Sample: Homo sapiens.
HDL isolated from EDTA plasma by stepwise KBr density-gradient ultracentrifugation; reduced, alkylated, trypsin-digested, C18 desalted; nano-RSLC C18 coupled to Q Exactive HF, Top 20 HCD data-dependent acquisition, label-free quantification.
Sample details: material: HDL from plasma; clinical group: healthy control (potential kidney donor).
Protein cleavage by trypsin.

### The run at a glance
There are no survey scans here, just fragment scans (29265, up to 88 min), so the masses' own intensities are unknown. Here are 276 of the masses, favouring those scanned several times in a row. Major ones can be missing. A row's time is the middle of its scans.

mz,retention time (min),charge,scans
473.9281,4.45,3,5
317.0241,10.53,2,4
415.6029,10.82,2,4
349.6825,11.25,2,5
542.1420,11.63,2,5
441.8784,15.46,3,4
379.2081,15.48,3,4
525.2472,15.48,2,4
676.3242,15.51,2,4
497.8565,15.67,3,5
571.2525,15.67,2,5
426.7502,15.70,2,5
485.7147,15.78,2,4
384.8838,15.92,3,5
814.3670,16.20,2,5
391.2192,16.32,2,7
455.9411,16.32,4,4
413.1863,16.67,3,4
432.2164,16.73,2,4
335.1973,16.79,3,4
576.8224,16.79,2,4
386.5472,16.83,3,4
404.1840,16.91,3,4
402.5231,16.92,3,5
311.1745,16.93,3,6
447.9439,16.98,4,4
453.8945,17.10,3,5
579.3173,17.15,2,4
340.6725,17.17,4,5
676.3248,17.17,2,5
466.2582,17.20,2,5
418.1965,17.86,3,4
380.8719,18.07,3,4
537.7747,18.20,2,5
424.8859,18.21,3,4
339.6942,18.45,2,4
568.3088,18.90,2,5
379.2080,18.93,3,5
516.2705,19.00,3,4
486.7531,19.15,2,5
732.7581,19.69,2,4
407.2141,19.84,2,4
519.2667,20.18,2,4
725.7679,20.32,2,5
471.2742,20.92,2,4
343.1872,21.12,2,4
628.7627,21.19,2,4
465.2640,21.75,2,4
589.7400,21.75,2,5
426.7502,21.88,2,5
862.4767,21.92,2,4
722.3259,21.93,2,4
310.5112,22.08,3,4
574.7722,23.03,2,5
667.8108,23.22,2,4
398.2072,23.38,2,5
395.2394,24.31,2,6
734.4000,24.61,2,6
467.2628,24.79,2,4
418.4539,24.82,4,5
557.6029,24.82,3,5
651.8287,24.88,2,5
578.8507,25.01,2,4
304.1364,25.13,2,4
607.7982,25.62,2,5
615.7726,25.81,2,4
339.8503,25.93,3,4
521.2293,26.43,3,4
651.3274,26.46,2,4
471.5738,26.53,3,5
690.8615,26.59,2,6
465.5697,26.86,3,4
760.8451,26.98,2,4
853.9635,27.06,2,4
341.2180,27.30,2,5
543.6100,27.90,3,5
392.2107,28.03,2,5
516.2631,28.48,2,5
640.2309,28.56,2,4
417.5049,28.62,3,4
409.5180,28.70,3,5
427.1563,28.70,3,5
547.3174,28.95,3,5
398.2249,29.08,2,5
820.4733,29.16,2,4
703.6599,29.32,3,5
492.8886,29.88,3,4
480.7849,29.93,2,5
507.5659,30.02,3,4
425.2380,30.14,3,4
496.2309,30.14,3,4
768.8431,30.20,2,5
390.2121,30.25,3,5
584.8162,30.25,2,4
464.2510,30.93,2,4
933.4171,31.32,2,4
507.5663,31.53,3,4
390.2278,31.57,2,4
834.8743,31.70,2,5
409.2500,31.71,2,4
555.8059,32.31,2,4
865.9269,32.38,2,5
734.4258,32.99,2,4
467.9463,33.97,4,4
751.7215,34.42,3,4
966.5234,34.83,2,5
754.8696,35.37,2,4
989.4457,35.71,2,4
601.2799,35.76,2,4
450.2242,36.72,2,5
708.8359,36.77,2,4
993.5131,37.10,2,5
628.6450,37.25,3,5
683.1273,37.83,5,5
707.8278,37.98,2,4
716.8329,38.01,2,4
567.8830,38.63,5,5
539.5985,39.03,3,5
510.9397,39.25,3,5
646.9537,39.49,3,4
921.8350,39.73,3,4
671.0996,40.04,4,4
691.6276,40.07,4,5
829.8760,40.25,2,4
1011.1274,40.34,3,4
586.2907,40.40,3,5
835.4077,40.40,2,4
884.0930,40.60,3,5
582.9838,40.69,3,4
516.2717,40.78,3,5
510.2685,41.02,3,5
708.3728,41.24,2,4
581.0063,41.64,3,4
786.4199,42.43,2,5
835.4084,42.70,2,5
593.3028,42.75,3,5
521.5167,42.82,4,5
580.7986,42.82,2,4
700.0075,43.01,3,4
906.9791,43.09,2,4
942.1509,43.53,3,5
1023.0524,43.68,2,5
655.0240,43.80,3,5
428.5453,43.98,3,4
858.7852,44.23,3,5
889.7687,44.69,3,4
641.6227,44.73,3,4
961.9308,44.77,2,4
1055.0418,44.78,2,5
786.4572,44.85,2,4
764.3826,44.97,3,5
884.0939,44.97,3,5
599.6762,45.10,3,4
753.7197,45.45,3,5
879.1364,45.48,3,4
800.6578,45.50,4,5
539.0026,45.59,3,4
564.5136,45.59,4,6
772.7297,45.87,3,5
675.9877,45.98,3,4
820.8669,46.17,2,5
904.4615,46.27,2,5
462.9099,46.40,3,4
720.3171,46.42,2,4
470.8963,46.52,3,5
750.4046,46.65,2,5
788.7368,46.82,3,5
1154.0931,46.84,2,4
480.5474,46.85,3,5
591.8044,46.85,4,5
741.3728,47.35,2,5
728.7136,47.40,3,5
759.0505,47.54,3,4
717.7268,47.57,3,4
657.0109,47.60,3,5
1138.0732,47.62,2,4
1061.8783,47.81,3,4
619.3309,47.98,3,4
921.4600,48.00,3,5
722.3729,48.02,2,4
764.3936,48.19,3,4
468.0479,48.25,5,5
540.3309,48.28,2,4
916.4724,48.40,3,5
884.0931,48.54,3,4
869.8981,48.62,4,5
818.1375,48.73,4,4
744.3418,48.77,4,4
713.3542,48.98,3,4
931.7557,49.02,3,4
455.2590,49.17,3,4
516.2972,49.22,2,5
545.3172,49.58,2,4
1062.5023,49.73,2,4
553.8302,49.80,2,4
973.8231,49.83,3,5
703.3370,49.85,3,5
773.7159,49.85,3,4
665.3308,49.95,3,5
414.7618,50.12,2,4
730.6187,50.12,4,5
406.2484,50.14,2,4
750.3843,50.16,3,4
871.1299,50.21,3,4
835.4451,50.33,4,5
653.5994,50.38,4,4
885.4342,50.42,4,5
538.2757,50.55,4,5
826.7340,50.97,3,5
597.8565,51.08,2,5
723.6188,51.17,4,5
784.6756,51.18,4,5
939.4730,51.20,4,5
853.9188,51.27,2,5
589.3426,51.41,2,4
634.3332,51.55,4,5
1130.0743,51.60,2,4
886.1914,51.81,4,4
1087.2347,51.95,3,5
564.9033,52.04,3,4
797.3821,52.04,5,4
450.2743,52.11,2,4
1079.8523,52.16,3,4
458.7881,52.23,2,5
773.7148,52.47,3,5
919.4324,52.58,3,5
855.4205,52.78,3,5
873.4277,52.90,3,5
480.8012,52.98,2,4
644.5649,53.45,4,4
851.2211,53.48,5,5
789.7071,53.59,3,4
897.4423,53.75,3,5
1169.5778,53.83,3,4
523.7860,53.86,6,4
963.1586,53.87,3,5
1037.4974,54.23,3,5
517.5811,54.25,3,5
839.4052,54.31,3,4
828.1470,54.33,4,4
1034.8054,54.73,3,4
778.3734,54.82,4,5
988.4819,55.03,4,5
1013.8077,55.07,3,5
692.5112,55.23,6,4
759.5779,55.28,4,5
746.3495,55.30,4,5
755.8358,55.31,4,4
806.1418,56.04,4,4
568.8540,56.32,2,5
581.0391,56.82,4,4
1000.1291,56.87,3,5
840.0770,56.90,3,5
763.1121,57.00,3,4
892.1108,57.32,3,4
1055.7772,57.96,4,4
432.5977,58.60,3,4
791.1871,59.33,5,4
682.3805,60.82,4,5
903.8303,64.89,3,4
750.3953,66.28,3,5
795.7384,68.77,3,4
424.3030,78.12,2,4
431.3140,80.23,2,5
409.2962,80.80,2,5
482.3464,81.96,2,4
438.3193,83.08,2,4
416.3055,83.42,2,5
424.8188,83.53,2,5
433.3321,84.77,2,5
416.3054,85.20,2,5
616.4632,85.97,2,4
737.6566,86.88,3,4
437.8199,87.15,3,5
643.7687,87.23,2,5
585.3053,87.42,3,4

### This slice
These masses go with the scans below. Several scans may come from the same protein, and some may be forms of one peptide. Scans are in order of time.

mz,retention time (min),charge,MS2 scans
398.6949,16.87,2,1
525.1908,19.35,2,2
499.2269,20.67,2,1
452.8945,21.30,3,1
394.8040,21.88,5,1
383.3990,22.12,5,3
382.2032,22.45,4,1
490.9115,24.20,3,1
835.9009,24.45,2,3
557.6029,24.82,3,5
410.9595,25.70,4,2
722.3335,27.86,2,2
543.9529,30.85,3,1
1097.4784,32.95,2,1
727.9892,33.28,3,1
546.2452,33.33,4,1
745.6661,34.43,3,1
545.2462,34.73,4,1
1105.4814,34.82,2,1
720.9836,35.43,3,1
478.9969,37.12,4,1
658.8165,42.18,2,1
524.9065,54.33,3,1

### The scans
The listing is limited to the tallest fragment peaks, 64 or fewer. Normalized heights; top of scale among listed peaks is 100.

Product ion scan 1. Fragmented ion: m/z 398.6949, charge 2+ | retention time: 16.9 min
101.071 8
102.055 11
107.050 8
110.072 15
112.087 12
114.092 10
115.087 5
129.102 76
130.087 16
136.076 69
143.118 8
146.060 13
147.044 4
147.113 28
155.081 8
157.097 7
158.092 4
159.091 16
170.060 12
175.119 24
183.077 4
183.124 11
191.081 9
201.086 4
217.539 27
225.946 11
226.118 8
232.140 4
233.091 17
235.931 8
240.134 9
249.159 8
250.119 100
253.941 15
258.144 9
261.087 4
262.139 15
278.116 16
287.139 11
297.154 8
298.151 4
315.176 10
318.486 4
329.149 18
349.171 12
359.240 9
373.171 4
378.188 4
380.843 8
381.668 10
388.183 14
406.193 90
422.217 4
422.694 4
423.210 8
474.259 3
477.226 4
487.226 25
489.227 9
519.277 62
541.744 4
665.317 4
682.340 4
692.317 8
Interpreted peaks:
y1 147.113
y2 262.139
y3 349.171
y4 406.193
y5 519.277
y6 682.340
b2 278.116
y1-H2O 129.102
y1-NH3 130.087
y4-H2O 388.183
y6-NH3 665.317
b2-NH3 261.087
a2 250.119
internal IGS-H2O 240.134
internal IGS 258.144
internal IGSD 373.171
imm. Y 136.076
Proposed sequence: NYIGSDK [99%]

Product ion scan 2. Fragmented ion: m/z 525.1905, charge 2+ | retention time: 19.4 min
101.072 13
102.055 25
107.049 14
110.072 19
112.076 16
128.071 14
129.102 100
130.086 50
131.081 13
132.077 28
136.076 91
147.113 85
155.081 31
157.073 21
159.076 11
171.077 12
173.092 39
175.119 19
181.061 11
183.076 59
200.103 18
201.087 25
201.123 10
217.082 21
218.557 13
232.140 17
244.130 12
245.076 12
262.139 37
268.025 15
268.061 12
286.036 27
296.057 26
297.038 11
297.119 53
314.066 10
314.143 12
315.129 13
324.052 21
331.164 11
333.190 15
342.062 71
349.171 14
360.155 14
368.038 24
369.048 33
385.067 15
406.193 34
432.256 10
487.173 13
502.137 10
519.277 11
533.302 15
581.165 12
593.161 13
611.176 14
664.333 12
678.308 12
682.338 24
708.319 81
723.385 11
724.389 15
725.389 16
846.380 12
Compared with scan 1, the neutral mass is about 252.99 Da heavier. The peaks in common include scan 1's y1, y2, y3, y4, y5 and y6.
Interpreted peaks:
y1 147.113
y2 262.139
y3 349.171
y4 406.193
y5 519.277
y6 682.338
b3 368.038
y1-H2O 129.102
y1-NH3 130.086
y2-H2O 244.130
y3-H2O 331.164
y6-H2O 664.333
imm. Y 136.076
Proposed sequence: EANYIGSDK, carrying an iron(III) ion in place of three protons (+52.911 Da) at an undetermined site [90%]

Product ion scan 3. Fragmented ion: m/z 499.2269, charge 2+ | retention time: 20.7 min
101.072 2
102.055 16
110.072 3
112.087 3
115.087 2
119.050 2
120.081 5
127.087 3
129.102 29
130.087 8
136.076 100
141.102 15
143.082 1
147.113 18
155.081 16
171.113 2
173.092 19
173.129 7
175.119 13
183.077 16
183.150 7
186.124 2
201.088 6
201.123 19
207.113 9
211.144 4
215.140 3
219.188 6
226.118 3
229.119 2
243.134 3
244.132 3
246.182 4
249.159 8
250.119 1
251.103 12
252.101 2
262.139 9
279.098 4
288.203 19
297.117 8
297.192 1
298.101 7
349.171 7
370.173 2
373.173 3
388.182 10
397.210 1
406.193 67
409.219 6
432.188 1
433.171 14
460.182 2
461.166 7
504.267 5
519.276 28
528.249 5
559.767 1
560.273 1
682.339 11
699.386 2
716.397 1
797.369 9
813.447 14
Relative to scan 2, the neutral mass is about 51.93 Da lighter. Shared peaks include scan 2's y1, y2, y3, y4, y5 and y6.
Interpreted peaks:
y1 147.113
y2 262.139
y3 349.171
y4 406.193
y5 519.276
y6 682.339
y7 797.369
b2 201.088
y1-H2O 129.102
y1-NH3 130.087
y2-H2O 244.132
y4-H2O 388.182
b2-H2O 183.077
b3-H2O 298.101
b4-H2O 461.166
a1 102.055
a2 173.092
internal IG 171.113
internal N(+0.98)Y-CO 251.103
internal N(+0.98)Y 279.098
internal IGSD 373.173
imm. Y 136.076
Proposed sequence: EAN(+0.98)YIGSDK [99%]

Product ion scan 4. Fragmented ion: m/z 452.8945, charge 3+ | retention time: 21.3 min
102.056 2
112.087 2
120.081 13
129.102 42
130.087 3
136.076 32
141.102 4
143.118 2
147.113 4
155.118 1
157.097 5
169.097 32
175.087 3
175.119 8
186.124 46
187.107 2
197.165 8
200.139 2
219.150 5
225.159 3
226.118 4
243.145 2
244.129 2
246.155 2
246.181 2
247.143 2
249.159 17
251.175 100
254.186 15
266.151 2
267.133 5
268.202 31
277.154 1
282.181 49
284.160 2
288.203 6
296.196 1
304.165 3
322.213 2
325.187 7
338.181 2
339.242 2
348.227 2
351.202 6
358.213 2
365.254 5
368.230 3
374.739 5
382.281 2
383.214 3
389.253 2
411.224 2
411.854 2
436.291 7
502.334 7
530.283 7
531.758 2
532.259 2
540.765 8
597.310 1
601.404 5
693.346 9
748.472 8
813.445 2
Interpreted peaks:
y1 175.119
y2 246.155
y3 383.214
y4 530.283
y5 693.346
y6++ 411.224
y9++ 540.765
y10++ 597.310
b2 277.154
y9-H2O++ 531.758
a2 249.159
imm. R-NH3 112.087
imm. F 120.081
imm. Y 136.076
y9-H2O++ iso1 532.259
Proposed sequence: YIGSDKYFHAR [98%]

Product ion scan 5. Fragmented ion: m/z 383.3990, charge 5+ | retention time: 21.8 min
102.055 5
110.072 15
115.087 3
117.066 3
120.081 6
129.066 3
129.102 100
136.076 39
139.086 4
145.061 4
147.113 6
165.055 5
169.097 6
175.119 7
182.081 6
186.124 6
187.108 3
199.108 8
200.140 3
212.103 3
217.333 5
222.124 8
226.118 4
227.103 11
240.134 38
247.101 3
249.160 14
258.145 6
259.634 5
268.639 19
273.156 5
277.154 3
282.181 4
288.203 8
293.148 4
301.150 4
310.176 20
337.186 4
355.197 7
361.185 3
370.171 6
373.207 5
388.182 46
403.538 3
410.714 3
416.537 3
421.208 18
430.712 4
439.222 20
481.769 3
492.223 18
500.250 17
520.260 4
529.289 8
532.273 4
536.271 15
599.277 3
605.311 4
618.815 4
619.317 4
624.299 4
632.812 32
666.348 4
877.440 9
Interpreted peaks:
y1 182.081
y2 310.176
y3 439.222
y4 536.271
y4++ 268.639
b2 145.061
b3 273.156
b4 388.182
b6 599.277
b9++ 520.260
b12++ 632.812
y2-NH3 293.148
y3-H2O 421.208
y4-H2O++ 259.634
b4-H2O 370.171
b12-NH3++ 624.299
a2 117.066
internal AG 129.066
internal PA 169.097
internal GK 186.124
internal PE-CO 199.108
internal PN 212.103
internal PAG 226.118
internal PE 227.103
internal EK-H2O 240.134
internal EK 258.145
internal GKD 301.150
internal PEK-H2O 337.186
internal PEK 355.197
imm. E 102.055
imm. H 110.072
imm. F 120.081
imm. Y 136.076
Proposed sequence: SGKDPNHFRPAGLPEKY [99%]

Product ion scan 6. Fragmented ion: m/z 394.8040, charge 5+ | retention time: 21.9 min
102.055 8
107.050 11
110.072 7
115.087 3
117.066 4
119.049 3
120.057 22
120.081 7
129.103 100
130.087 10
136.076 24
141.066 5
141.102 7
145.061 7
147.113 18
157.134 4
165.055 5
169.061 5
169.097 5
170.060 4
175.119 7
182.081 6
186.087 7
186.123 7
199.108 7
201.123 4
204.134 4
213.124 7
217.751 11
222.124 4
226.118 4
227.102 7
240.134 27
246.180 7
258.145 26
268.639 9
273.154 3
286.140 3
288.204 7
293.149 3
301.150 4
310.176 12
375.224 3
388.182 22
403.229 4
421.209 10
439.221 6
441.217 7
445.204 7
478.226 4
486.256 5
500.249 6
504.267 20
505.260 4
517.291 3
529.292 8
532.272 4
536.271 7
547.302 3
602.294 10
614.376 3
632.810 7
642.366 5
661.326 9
Interpreted peaks:
y1 182.081
y2 310.176
y3 439.221
y4 536.271
y4++ 268.639
b2 145.061
b3 273.154
b4 388.182
b11++ 632.810
b12++ 661.326
b12+++ 441.217
y2-NH3 293.149
y3-H2O 421.209
a2 117.066
internal PAG 226.118
internal GKD 301.150
imm. E 102.055
imm. H 110.072
imm. F 120.081
imm. Y 136.076
Proposed sequence: SGKDPNH(+57.02)FRPAGLPEKY [35%] / (+57.02)-SGKDPNHFRPAGLPEKY [15%] / SGKD(+57.02)PNHFRPAGLPEKY [10%] / SGK(+57.02)DPNHFRPAGLPEKY [10%] / something else [30%]
These differ only in where the modification sits.

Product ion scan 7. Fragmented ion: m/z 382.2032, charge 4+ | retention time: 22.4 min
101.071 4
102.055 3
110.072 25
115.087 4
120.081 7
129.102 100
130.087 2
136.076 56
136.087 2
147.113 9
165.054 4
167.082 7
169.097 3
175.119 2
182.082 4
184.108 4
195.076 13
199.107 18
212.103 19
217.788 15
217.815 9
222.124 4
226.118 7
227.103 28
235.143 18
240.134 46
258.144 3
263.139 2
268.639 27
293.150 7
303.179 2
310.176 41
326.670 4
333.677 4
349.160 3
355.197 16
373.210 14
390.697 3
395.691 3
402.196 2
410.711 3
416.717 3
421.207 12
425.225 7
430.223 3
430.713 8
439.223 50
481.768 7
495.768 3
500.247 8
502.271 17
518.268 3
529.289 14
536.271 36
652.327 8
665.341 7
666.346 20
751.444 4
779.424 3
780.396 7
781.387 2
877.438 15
Against scan 5, this peptide measures about 387.17 Da lighter. Shared peaks include that scan's y1, y2, y3, y4 and y4++. Shifted by that mass, divided by the ion's charge: scan 5's b6 to 212.103 (b2 here), b9++ to 326.670 (b5++ here).
Interpreted peaks:
y1 182.082
y2 310.176
y3 439.223
y4 536.271
y4++ 268.639
b2 212.103
b3 349.160
b5 652.327
b5++ 326.670
b7++ 410.711
b8 877.438
b8+++ 293.150
b9++ 495.768
y3-H2O 421.207
y4-H2O 518.268
b2-NH3 195.076
b7-NH3++ 402.196
b8-H2O++ 430.223
b8-NH3++ 430.713
a2 184.108
internal PA 169.097
internal PE-CO 199.107
internal PAG 226.118
internal PE 227.103
internal EK-H2O 240.134
internal EK 258.144
internal PEK 355.197
imm. E 102.055
imm. H 110.072
imm. F 120.081
imm. Y 136.076
Proposed sequence: PNHFRPAGLPEKY [99%]

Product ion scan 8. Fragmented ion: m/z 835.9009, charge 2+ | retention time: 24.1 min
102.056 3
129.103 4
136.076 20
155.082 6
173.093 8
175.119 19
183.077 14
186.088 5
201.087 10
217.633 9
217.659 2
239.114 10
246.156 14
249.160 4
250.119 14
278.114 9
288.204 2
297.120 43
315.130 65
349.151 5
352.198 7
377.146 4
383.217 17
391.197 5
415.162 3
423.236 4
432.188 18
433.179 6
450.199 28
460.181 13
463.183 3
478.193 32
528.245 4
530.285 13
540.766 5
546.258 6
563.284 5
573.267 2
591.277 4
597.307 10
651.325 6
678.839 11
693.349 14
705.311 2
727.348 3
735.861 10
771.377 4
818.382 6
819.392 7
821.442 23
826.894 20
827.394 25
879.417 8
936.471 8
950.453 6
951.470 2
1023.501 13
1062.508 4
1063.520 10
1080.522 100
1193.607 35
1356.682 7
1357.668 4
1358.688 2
Relative to scan 4, this peptide measures about 314.13 Da heavier. Shared peaks include scan 4's y1, y2, y3, y4, y5, y9++ and y10++. Shifted by that mass: scan 4's b2 to 591.277 (b5 here).
Interpreted peaks:
y1 175.119
y2 246.156
y3 383.217
y4 530.285
y5 693.349
y6 821.442
y7 936.471
y8 1023.501
y9 1080.522
y9++ 540.766
y10 1193.607
y10++ 597.307
y11 1356.682
y11++ 678.839
y12++ 735.861
y13++ 771.377
b2 201.087
b3 315.130
b4 478.193
b5 591.277
y9-H2O 1062.508
y12-NH3++ 727.348
b2-H2O 183.077
b3-H2O 297.120
b4-H2O 460.181
b5-H2O 573.267
a1 102.056
a2 173.093
a4 450.199
a5 563.284
p-H2O++ 826.894
p-NH3++ 827.394
internal AN 186.088
internal NY-CO 250.119
internal NY 278.114
internal ANY 349.151
internal NYI 391.197
imm. Y 136.076
Proposed sequence: EANYIGSDKYFHAR [99%]

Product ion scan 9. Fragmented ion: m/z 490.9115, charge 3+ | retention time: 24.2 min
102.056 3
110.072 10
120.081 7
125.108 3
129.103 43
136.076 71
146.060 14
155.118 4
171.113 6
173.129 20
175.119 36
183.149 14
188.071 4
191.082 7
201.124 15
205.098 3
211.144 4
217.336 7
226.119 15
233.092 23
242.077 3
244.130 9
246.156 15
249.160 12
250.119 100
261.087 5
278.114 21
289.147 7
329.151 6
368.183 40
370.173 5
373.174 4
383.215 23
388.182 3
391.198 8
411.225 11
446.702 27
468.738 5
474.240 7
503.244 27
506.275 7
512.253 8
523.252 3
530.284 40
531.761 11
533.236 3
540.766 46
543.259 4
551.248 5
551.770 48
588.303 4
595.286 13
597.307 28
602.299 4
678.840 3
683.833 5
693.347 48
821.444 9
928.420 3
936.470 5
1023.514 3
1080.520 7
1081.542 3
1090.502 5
Relative to scan 4, the neutral mass is about 114.05 Da heavier. The peaks in common include scan 4's y1, y2, y3, y4, y5, y6++, y9++ and y10++. Moved by the same mass: that scan's b2 to 391.198 (b3 here).
Interpreted peaks:
y1 175.119
y2 246.156
y3 383.215
y4 530.284
y5 693.347
y6 821.444
y6++ 411.225
y7 936.470
y7++ 468.738
y8++ 512.253
y9 1080.520
y9++ 540.766
y10++ 597.307
y11++ 678.840
b2 278.114
b3 391.198
y9-H2O++ 531.761
y10-H2O++ 588.303
b2-NH3 261.087
a2 250.119
internal IG 171.113
internal DK 244.130
internal IGSD 373.174
internal GSDK 388.182
imm. H 110.072
imm. F 120.081
imm. Y 136.076
Proposed sequence: NYIGSDKYFHAR [99%]

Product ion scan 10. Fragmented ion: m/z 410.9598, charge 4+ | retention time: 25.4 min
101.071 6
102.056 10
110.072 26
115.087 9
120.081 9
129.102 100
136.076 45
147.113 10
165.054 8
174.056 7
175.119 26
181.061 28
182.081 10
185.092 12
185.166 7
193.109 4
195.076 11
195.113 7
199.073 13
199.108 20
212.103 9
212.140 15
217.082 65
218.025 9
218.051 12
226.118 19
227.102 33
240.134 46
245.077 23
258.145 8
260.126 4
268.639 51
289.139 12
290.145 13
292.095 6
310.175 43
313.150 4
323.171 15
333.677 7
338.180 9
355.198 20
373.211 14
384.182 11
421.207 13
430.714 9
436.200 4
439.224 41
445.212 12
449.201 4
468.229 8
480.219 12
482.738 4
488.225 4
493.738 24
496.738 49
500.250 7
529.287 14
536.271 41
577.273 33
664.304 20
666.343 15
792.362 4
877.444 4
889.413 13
Against scan 7, the neutral mass is about 115.03 Da heavier. Recurring here: that scan's y1, y2, y3, y4 and y4++. Moved by the same mass, divided by the ion's charge: that scan's b5++ to 384.182 (b6++ here), b7++ to 468.229 (b8++ here).
Interpreted peaks:
y1 182.081
y2 310.175
y3 439.224
y4 536.271
y4++ 268.639
b6++ 384.182
b8++ 468.229
b9++ 496.738
y3-H2O 421.207
y4-NH3++ 260.126
b2-H2O 195.076
b9-NH3++ 488.225
a2 185.092
internal PAG 226.118
internal PEK 355.198
imm. E 102.056
imm. H 110.072
imm. F 120.081
imm. Y 136.076
Proposed sequence: DPNHFRPAGLPEKY [99%]

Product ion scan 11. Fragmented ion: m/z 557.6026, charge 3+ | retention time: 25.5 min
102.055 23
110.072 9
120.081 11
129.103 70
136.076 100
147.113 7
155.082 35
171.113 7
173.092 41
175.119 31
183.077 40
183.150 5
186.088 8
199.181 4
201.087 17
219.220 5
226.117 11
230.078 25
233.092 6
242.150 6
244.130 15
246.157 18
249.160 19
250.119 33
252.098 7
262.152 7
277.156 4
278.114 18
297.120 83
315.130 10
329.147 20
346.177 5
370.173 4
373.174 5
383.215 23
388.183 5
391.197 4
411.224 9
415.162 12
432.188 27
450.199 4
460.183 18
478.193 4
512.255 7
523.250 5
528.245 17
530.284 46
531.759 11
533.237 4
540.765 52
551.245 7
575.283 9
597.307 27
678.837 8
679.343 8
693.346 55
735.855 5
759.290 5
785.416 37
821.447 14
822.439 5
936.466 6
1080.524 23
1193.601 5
The same neutral mass as scan 8, in a different charge state. Shared peaks include scan 8's y6, y7, y9, y9++, y10, y10++, y11++ and y12++.
Interpreted peaks:
y1 175.119
y2 246.157
y3 383.215
y4 530.284
y5 693.346
y6 821.447
y6++ 411.224
y7 936.466
y8++ 512.255
y9 1080.524
y9++ 540.765
y10 1193.601
y10++ 597.307
y11++ 678.837
y12++ 735.855
b2 201.087
b3 315.130
b4 478.193
y9-H2O++ 531.759
b2-H2O 183.077
b3-H2O 297.120
b4-H2O 460.183
a1 102.055
a2 173.092
a4 450.199
internal IG 171.113
internal AN 186.088
internal DK 244.130
internal YI-CO 249.160
internal NY-CO 250.119
internal YI 277.156
internal NY 278.114
internal IGSD 373.174
internal GSDK 388.183
internal NYI 391.197
imm. H 110.072
imm. F 120.081
imm. Y 136.076
y11++ iso1 679.343
Proposed sequence: EANYIGSDKYFHAR [99%]

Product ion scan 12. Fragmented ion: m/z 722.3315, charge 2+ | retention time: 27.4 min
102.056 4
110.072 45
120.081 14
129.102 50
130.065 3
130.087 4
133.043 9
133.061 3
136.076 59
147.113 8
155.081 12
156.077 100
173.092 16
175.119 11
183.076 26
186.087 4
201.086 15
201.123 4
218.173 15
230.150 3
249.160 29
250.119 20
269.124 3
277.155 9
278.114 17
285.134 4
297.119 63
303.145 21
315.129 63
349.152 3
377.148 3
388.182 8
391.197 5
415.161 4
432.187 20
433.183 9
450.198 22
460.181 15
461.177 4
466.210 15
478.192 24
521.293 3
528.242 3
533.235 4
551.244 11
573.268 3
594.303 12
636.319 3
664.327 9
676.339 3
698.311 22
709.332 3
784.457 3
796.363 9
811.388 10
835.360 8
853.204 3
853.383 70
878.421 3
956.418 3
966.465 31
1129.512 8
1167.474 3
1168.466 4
Compared with scan 11, this peptide measures about 227.14 Da lighter. Recurring here: scan 11's b2, b3 and b4. Shifted by that mass: that scan's y3 to 156.077 (y1 here), y4 to 303.145 (y2 here), y5 to 466.210 (y3 here), y6 to 594.303 (y4 here), y7 to 709.332 (y5 here).
Interpreted peaks:
y1 156.077
y2 303.145
y3 466.210
y4 594.303
y5 709.332
y6 796.363
y7 853.383
y8 966.465
b2 201.086
b3 315.129
b4 478.192
y2-H2O 285.134
b2-H2O 183.076
b3-H2O 297.119
b4-H2O 460.181
b5-H2O 573.268
a1 102.056
a2 173.092
a4 450.198
internal AN 186.087
internal YI-CO 249.160
internal NY-CO 250.119
internal YI 277.155
internal NY 278.114
internal ANY 349.152
internal GSDK 388.182
internal NYI 391.197
imm. H 110.072
imm. F 120.081
imm. Y 136.076
Proposed sequence: EANYIGSDKYFH [99%]

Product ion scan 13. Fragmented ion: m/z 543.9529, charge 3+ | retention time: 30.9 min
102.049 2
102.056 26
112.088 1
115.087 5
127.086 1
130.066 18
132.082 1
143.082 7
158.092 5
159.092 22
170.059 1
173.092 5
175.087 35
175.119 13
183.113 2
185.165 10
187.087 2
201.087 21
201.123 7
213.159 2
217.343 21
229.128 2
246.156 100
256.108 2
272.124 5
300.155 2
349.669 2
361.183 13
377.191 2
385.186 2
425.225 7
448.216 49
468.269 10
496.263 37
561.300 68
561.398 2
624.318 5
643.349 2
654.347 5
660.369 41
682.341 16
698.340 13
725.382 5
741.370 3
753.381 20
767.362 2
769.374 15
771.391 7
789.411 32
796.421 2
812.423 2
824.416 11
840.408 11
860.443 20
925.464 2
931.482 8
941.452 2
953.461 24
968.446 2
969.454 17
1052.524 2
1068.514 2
Interpreted peaks:
y1 175.119
y2 246.156
y3 361.183
b5 425.225
b6 496.263
b7 682.341
b8 753.381
b8++ 377.191
b9 824.416
b10 953.461
b11 1052.524
y1-NH3 158.092
y2-NH3 229.128
a6 468.269
a7 654.347
a8 725.382
a9 796.421
a10 925.464
internal AAE 272.124
internal AEV 300.155
imm. E 102.056
imm. R-NH3 112.088
imm. W 159.092
Proposed sequence: RGPGGAWAAEVITDAR as its M+3 isotope [99%]

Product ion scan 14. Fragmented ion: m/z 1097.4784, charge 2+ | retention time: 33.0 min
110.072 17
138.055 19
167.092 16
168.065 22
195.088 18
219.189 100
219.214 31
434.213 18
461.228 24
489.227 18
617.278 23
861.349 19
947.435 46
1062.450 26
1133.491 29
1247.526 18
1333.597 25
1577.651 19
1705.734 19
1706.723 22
Interpreted peaks:
y3 434.213
y8 947.435
y9 1062.450
y10 1133.491
y12 1333.597
y16 1705.734
b4 489.227
b6 617.278
b8 861.349
b12 1247.526
a4 461.228
internal GH-CO 167.092
internal GH 195.088
imm. H 110.072
y16 iso1 1706.723
Proposed sequence: FFGHGAEDSLADQAANEW(+15.99)GR [40%] / something else [60%]

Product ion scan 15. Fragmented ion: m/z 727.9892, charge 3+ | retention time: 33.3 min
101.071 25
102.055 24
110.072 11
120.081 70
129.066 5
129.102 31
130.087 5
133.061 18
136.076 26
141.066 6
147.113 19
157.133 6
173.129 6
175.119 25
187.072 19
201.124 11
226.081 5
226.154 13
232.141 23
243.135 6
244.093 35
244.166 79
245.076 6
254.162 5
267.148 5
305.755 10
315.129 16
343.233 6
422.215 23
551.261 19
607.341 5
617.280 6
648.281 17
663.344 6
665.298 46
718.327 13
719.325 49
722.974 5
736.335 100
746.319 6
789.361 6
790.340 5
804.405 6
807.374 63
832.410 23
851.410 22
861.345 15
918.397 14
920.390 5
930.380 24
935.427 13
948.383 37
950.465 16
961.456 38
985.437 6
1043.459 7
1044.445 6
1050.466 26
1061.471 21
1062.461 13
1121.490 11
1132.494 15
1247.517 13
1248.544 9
Interpreted peaks:
y1 175.119
y2 232.141
y3 422.215
y4 551.261
y5 665.298
y6 736.335
y7 807.374
y8 935.427
y9 1050.466
y10 1121.490
b6 617.280
b7 746.319
b8 861.345
b9 948.383
b10 1061.471
b11 1132.494
b12 1247.517
y5-NH3 648.281
y6-H2O 718.327
y6-NH3 719.325
y7-H2O 789.361
y7-NH3 790.340
y8-NH3 918.397
b9-H2O 930.380
b10-H2O 1043.459
a2 267.148
a9 920.390
internal GA 129.066
internal SL-CO 173.129
internal AD 187.072
internal SL 201.124
internal DQ 244.093
internal ED 245.076
internal ADQ 315.129
imm. Q 101.071
imm. E 102.055
imm. H 110.072
imm. F 120.081
Proposed sequence: FFGHGAEDSLADQAANEW(+3.99)GR [90%]

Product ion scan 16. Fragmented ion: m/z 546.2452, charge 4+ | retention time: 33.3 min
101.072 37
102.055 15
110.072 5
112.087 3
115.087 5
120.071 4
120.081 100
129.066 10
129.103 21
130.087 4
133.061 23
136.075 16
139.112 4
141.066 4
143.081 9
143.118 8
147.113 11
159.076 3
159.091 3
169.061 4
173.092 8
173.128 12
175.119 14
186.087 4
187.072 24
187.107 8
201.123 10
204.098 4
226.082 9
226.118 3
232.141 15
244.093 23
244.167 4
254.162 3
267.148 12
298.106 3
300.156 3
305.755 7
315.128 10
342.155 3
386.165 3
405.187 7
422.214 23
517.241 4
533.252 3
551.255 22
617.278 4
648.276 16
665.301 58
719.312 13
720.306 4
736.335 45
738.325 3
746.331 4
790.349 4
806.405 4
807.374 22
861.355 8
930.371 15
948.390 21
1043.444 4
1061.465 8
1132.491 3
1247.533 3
Same neutral mass as scan 15, in a different charge state and at about the same time. Recurring here: scan 15's b12, y1, y2, y3, y4, y5, y6 and y7.
Interpreted peaks:
y1 175.119
y2 232.141
y3 422.214
y4 551.255
y5 665.301
y6 736.335
y7 807.374
b6 617.278
b7 746.331
b8 861.355
b9 948.390
b10 1061.465
b11 1132.491
b12 1247.533
y3-NH3 405.187
y4-H2O 533.252
y5-NH3 648.276
y6-NH3 719.312
y7-NH3 790.349
b9-H2O 930.371
b10-H2O 1043.444
a2 267.148
internal AA-CO 115.087
internal GA 129.066
internal AA 143.081
internal AD-CO 159.076
internal SL-CO 173.128
internal AN 186.087
internal AD 187.072
internal SL 201.123
internal DQ 244.093
internal LAD 300.156
internal ADQ 315.128
internal FGH 342.155
internal ADQA 386.165
imm. Q 101.072
imm. E 102.055
imm. H 110.072
imm. R-NH3 112.087
imm. F 120.081
imm. W 159.091
Proposed sequence: FFGHGAEDSLADQAANEW(+3.99)GR [90%]

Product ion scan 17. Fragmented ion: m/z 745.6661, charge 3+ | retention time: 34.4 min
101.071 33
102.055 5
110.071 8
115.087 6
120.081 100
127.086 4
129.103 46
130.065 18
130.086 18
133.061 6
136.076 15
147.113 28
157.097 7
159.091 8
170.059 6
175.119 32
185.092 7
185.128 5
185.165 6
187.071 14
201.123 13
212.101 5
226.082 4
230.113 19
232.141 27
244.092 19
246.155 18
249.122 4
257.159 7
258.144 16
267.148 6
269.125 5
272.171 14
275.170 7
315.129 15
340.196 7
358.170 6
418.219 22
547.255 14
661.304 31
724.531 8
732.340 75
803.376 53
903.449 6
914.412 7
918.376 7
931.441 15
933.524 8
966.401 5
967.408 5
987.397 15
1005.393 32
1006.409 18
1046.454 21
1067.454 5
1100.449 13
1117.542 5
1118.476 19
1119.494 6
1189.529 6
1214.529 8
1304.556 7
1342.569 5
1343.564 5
Interpreted peaks:
y1 175.119
y2 232.141
y3 418.219
y4 547.255
y5 661.304
y6 732.340
y7 803.376
y8 931.441
y9 1046.454
b8 918.376
b9 1005.393
b10 1118.476
b11 1189.529
b12 1304.556
y8-NH3 914.412
b9-H2O 987.397
a2 267.148
internal LA 185.128
internal AD 187.071
internal SL 201.123
internal DQ 244.092
internal ADQ 315.129
imm. Q 101.071
imm. E 102.055
imm. H 110.071
imm. F 120.081
imm. W 159.091
Proposed sequence: FFGH(+57.02)GAEDSLADQAANEWGR [25%] / (+57.02)-FFGHGAEDSLADQAANEWGR [20%] / FFGHGAE(+57.02)DSLADQAANEWGR [10%] / FFGHGAED(+57.02)SLADQAANEWGR [10%] / something else [35%]
These differ only in where the modification sits.

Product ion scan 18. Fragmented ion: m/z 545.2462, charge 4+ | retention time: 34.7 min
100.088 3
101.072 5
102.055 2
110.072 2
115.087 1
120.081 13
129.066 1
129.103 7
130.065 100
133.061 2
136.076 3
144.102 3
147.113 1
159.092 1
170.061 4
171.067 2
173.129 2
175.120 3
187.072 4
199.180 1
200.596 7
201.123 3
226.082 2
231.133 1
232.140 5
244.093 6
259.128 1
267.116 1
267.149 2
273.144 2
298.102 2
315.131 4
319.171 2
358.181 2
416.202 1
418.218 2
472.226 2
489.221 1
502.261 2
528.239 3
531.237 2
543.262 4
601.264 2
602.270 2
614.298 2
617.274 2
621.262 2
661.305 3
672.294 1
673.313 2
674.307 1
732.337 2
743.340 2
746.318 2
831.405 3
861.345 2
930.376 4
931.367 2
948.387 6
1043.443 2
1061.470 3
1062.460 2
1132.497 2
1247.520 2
Relative to scan 15, the neutral mass is about 3.99 Da lighter. Recurring here: that scan's b7, b8, b9, b10, b11, b12, y1 and y2. Moved by the same mass: that scan's y3 to 418.218, y5 to 661.305, y6 to 732.337.
Interpreted peaks:
y1 175.120
y2 232.140
y3 418.218
y5 661.305
y6 732.337
b4 489.221
b6 617.274
b7 746.318
b8 861.345
b9 948.387
b10 1061.470
b10++ 531.237
b11 1132.497
b12 1247.520
b5-H2O 528.239
b9-H2O 930.376
b10-H2O 1043.443
a2 267.149
internal ADQ 315.131
imm. Q 101.072
imm. E 102.055
imm. H 110.072
imm. F 120.081
imm. W 159.092
Proposed sequence: FFGHGAEDSLADQAANEWGR [99%]

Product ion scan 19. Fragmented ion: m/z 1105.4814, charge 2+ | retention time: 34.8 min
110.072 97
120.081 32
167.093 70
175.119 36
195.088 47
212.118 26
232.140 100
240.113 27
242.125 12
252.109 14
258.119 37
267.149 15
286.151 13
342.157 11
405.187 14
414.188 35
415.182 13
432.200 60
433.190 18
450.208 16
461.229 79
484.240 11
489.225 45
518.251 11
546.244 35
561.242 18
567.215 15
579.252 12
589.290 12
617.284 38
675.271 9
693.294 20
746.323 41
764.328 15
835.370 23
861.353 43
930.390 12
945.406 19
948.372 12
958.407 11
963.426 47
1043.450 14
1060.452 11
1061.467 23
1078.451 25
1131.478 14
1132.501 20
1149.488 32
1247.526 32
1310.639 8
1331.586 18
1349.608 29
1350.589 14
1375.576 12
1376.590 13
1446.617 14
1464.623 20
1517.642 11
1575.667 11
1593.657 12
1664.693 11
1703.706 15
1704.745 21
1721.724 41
Relative to scan 18, the neutral mass is about 31.99 Da heavier. The peaks in common include that scan's b7, b8, b9, b10, b11, b12, y1 and y2. Moved by the same mass: scan 18's y3 to 450.208, y5 to 693.294, y6 to 764.328.
Interpreted peaks:
y1 175.119
y2 232.140
y3 450.208
y4 579.252
y5 693.294
y6 764.328
y7 835.370
y8 963.426
y9 1078.451
y10 1149.488
y12 1349.608
y13 1464.623
y14 1593.657
y15 1664.693
y16 1721.724
y18++ 958.407
b4 489.225
b5 546.244
b6 617.284
b7 746.323
b8 861.353
b9 948.372
b10 1061.467
b11 1132.501
b12 1247.526
b13 1375.576
b14 1446.617
b15 1517.642
y3-H2O 432.200
y3-NH3 433.190
y4-H2O 561.242
y5-H2O 675.271
y8-H2O 945.406
y9-H2O 1060.452
y10-H2O 1131.478
y12-H2O 1331.586
y14-H2O 1575.667
y16-H2O 1703.706
b9-H2O 930.390
b10-H2O 1043.450
a2 267.149
a4 461.229
a5 518.251
a6 589.290
internal GH-CO 167.093
internal GH 195.088
internal GHG 252.109
internal FGH 342.157
imm. H 110.072
imm. F 120.081
b13 iso1 1376.590
Proposed sequence: FFGHGAEDSLADQAANEW(+31.99)GR [90%]

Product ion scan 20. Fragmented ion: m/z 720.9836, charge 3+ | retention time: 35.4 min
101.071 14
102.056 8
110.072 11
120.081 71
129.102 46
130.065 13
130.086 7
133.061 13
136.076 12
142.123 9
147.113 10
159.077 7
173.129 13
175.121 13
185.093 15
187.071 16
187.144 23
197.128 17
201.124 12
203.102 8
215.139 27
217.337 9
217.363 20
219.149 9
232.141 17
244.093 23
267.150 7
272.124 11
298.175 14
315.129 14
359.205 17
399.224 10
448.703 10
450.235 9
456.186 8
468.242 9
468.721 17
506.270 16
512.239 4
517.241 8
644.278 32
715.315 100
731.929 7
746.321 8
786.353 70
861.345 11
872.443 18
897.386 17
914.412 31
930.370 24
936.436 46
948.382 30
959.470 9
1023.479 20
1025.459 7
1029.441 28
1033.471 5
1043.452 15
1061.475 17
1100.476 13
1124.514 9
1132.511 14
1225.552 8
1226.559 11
Against scan 18, this peptide measures about 17.03 Da lighter. Recurring here: scan 18's b7, b8, b9, b10, b11, y1 and y2. Moved by the same mass: that scan's y5 to 644.278, y6 to 715.315.
Interpreted peaks:
y1 175.121
y2 232.141
y5 644.278
y6 715.315
y7 786.353
y8 914.412
y9 1029.441
y10 1100.476
b7 746.321
b8 861.345
b9 948.382
b10 1061.475
b11 1132.511
y8-NH3 897.386
y8-H2O++ 448.703
b9-H2O 930.370
b10-H2O 1043.452
a2 267.150
a10 1033.471
internal AD-CO 159.077
internal SL-CO 173.129
internal AD 187.071
internal SL 201.124
internal DQ 244.093
internal ADQ 315.129
imm. Q 101.071
imm. E 102.056
imm. H 110.072
imm. F 120.081
Proposed sequence: FFGHGAEDSLADQAAN(-17.03)EWGR [70%] / something else [30%]

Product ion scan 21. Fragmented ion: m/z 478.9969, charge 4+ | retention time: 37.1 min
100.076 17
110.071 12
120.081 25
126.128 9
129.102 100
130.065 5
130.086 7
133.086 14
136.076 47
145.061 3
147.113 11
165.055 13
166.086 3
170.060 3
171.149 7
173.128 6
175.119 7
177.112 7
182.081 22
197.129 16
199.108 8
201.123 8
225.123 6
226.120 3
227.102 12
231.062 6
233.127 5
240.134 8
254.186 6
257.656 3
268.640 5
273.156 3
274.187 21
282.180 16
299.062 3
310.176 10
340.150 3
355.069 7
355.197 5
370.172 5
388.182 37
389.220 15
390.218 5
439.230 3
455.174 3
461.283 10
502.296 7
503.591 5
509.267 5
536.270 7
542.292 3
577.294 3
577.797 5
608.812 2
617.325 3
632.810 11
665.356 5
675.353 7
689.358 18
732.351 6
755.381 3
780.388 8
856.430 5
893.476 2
The same neutral mass as scan 5, at another charge, but 15 min later. Recurring here: scan 5's b2, b3, b4, b12++, y1, y2, y4 and y4++.
Interpreted peaks:
y1 182.081
y2 310.176
y4 536.270
y4++ 268.640
y13+++ 509.267
b2 145.061
b3 273.156
b4 388.182
b12++ 632.810
b13++ 689.358
b4-H2O 370.172
internal PAG 226.120
internal PEK 355.197
imm. H 110.071
imm. F 120.081
imm. Y 136.076
Proposed sequence: SGKDPNHFRPAGLPEKY [90%]

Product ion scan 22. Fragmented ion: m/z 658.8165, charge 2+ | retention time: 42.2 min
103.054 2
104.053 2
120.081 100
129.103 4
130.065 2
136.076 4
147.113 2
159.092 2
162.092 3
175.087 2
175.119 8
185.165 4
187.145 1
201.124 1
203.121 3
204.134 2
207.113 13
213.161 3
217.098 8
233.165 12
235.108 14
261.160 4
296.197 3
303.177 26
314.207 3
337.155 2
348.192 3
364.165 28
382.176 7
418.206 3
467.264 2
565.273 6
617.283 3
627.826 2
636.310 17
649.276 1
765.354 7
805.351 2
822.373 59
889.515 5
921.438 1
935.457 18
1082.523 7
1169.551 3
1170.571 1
Interpreted peaks:
y1 175.119
y3 303.177
y4 418.206
y5 565.273
y6 636.310
y7 765.354
y8 822.373
y9 935.457
y10 1082.523
y11 1169.551
b2 235.108
b3 382.176
y8-NH3 805.351
b2-H2O 217.098
b3-H2O 364.165
a2 207.113
internal FL-CO 233.165
internal FL 261.160
internal SFL 348.192
imm. F 120.081
Proposed sequence: FSFLGEAFDGAR [99%]

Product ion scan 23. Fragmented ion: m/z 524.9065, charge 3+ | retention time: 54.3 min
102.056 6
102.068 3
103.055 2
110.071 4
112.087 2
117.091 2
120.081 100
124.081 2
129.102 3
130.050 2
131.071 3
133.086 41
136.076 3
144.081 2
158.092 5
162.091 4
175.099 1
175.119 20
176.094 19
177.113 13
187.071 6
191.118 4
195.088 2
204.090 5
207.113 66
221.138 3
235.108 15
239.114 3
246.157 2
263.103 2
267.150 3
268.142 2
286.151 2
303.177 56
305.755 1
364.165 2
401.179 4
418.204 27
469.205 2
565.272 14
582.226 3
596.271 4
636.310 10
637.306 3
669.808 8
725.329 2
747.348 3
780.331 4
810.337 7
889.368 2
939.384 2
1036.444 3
Compared with scan 22, the neutral mass is about 256.08 Da heavier. Shared peaks include that scan's y1, y3, y4, y5 and y6.
Interpreted peaks:
y1 175.119
y2 246.157
y3 303.177
y4 418.204
y5 565.272
y6 636.310
y11++ 596.271
y12++ 669.808
b2 235.108
b4 469.205
y1-NH3 158.092
y3-NH3 286.151
y4-NH3 401.179
b3-H2O 364.165
a2 207.113
internal FD 263.103
imm. R-NH3 112.087
imm. F 120.081
Proposed sequence: SFFSFLGEAFDGAR, carrying a sodium ion in place of a proton (+21.982 Da) at an undetermined site [90%]

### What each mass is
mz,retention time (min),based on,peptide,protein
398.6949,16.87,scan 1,NYIGSDK,SAA1 (or a close relative)
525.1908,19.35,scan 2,"EANYIGSDK and an iron(III) ion in place of three protons (+52.911 Da), position not fixed by the fragments",SAA1 (or a close relative)
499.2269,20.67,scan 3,EAN(+0.98)YIGSDK,SAA1 (or a close relative)
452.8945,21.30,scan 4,YIGSDKYFHAR,SAA1 (or a close relative)
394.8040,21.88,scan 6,SGKDPNH(+57.02)FRPAGLPEKY (only a guess),"SAA1, if the peptide is right"
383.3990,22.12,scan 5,SGKDPNHFRPAGLPEKY,SAA1
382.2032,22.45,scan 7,PNHFRPAGLPEKY,SAA1 (or a close relative)
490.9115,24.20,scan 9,NYIGSDKYFHAR,SAA1 (or a close relative)
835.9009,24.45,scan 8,EANYIGSDKYFHAR,SAA1 (or a close relative)
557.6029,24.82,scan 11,EANYIGSDKYFHAR,SAA1 (or a close relative)
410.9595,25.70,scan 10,DPNHFRPAGLPEKY,SAA1 (or a close relative)
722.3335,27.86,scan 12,EANYIGSDKYFH,SAA1 (or a close relative)
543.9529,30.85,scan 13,RGPGGAWAAEVITDAR as its M+3 isotope,SAA1
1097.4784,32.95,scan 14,FFGHGAEDSLADQAANEW(+15.99)GR (only a guess),"SAA1, if the peptide is right"
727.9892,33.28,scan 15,FFGHGAEDSLADQAANEW(+3.99)GR,SAA1
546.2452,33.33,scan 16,FFGHGAEDSLADQAANEW(+3.99)GR,SAA1
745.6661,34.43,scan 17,FFGH(+57.02)GAEDSLADQAANEWGR (only a guess),"SAA1, if the peptide is right"
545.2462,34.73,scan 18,FFGHGAEDSLADQAANEWGR,SAA1
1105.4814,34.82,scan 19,FFGHGAEDSLADQAANEW(+31.99)GR,SAA1
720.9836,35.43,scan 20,FFGHGAEDSLADQAAN(-17.03)EWGR (uncertain),"SAA1, if the peptide is right"
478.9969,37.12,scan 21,SGKDPNHFRPAGLPEKY,SAA1
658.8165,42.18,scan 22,FSFLGEAFDGAR,SAA1 (or a close relative)
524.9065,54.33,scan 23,SFFSFLGEAFDGAR with a sodium ion in place of a proton (+21.982 Da) (unlocalised),SAA1 (or a close relative)

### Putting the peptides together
- Scans 1, 2, 3, 4, 5, 7, 8, 9, 10, 11, 12, 13, 15, 16, 18, 19, 21, 22 and 23: 13 peptides of Serum amyloid A-1 protein (SAA1, P0DJI8). These scans cover residues 20-33, 44-57, 65-80 and 86-122 of its 122 residues. 10 of the peptides could also come from a close relative. Scans 6, 14, 17 and 20 may belong here too.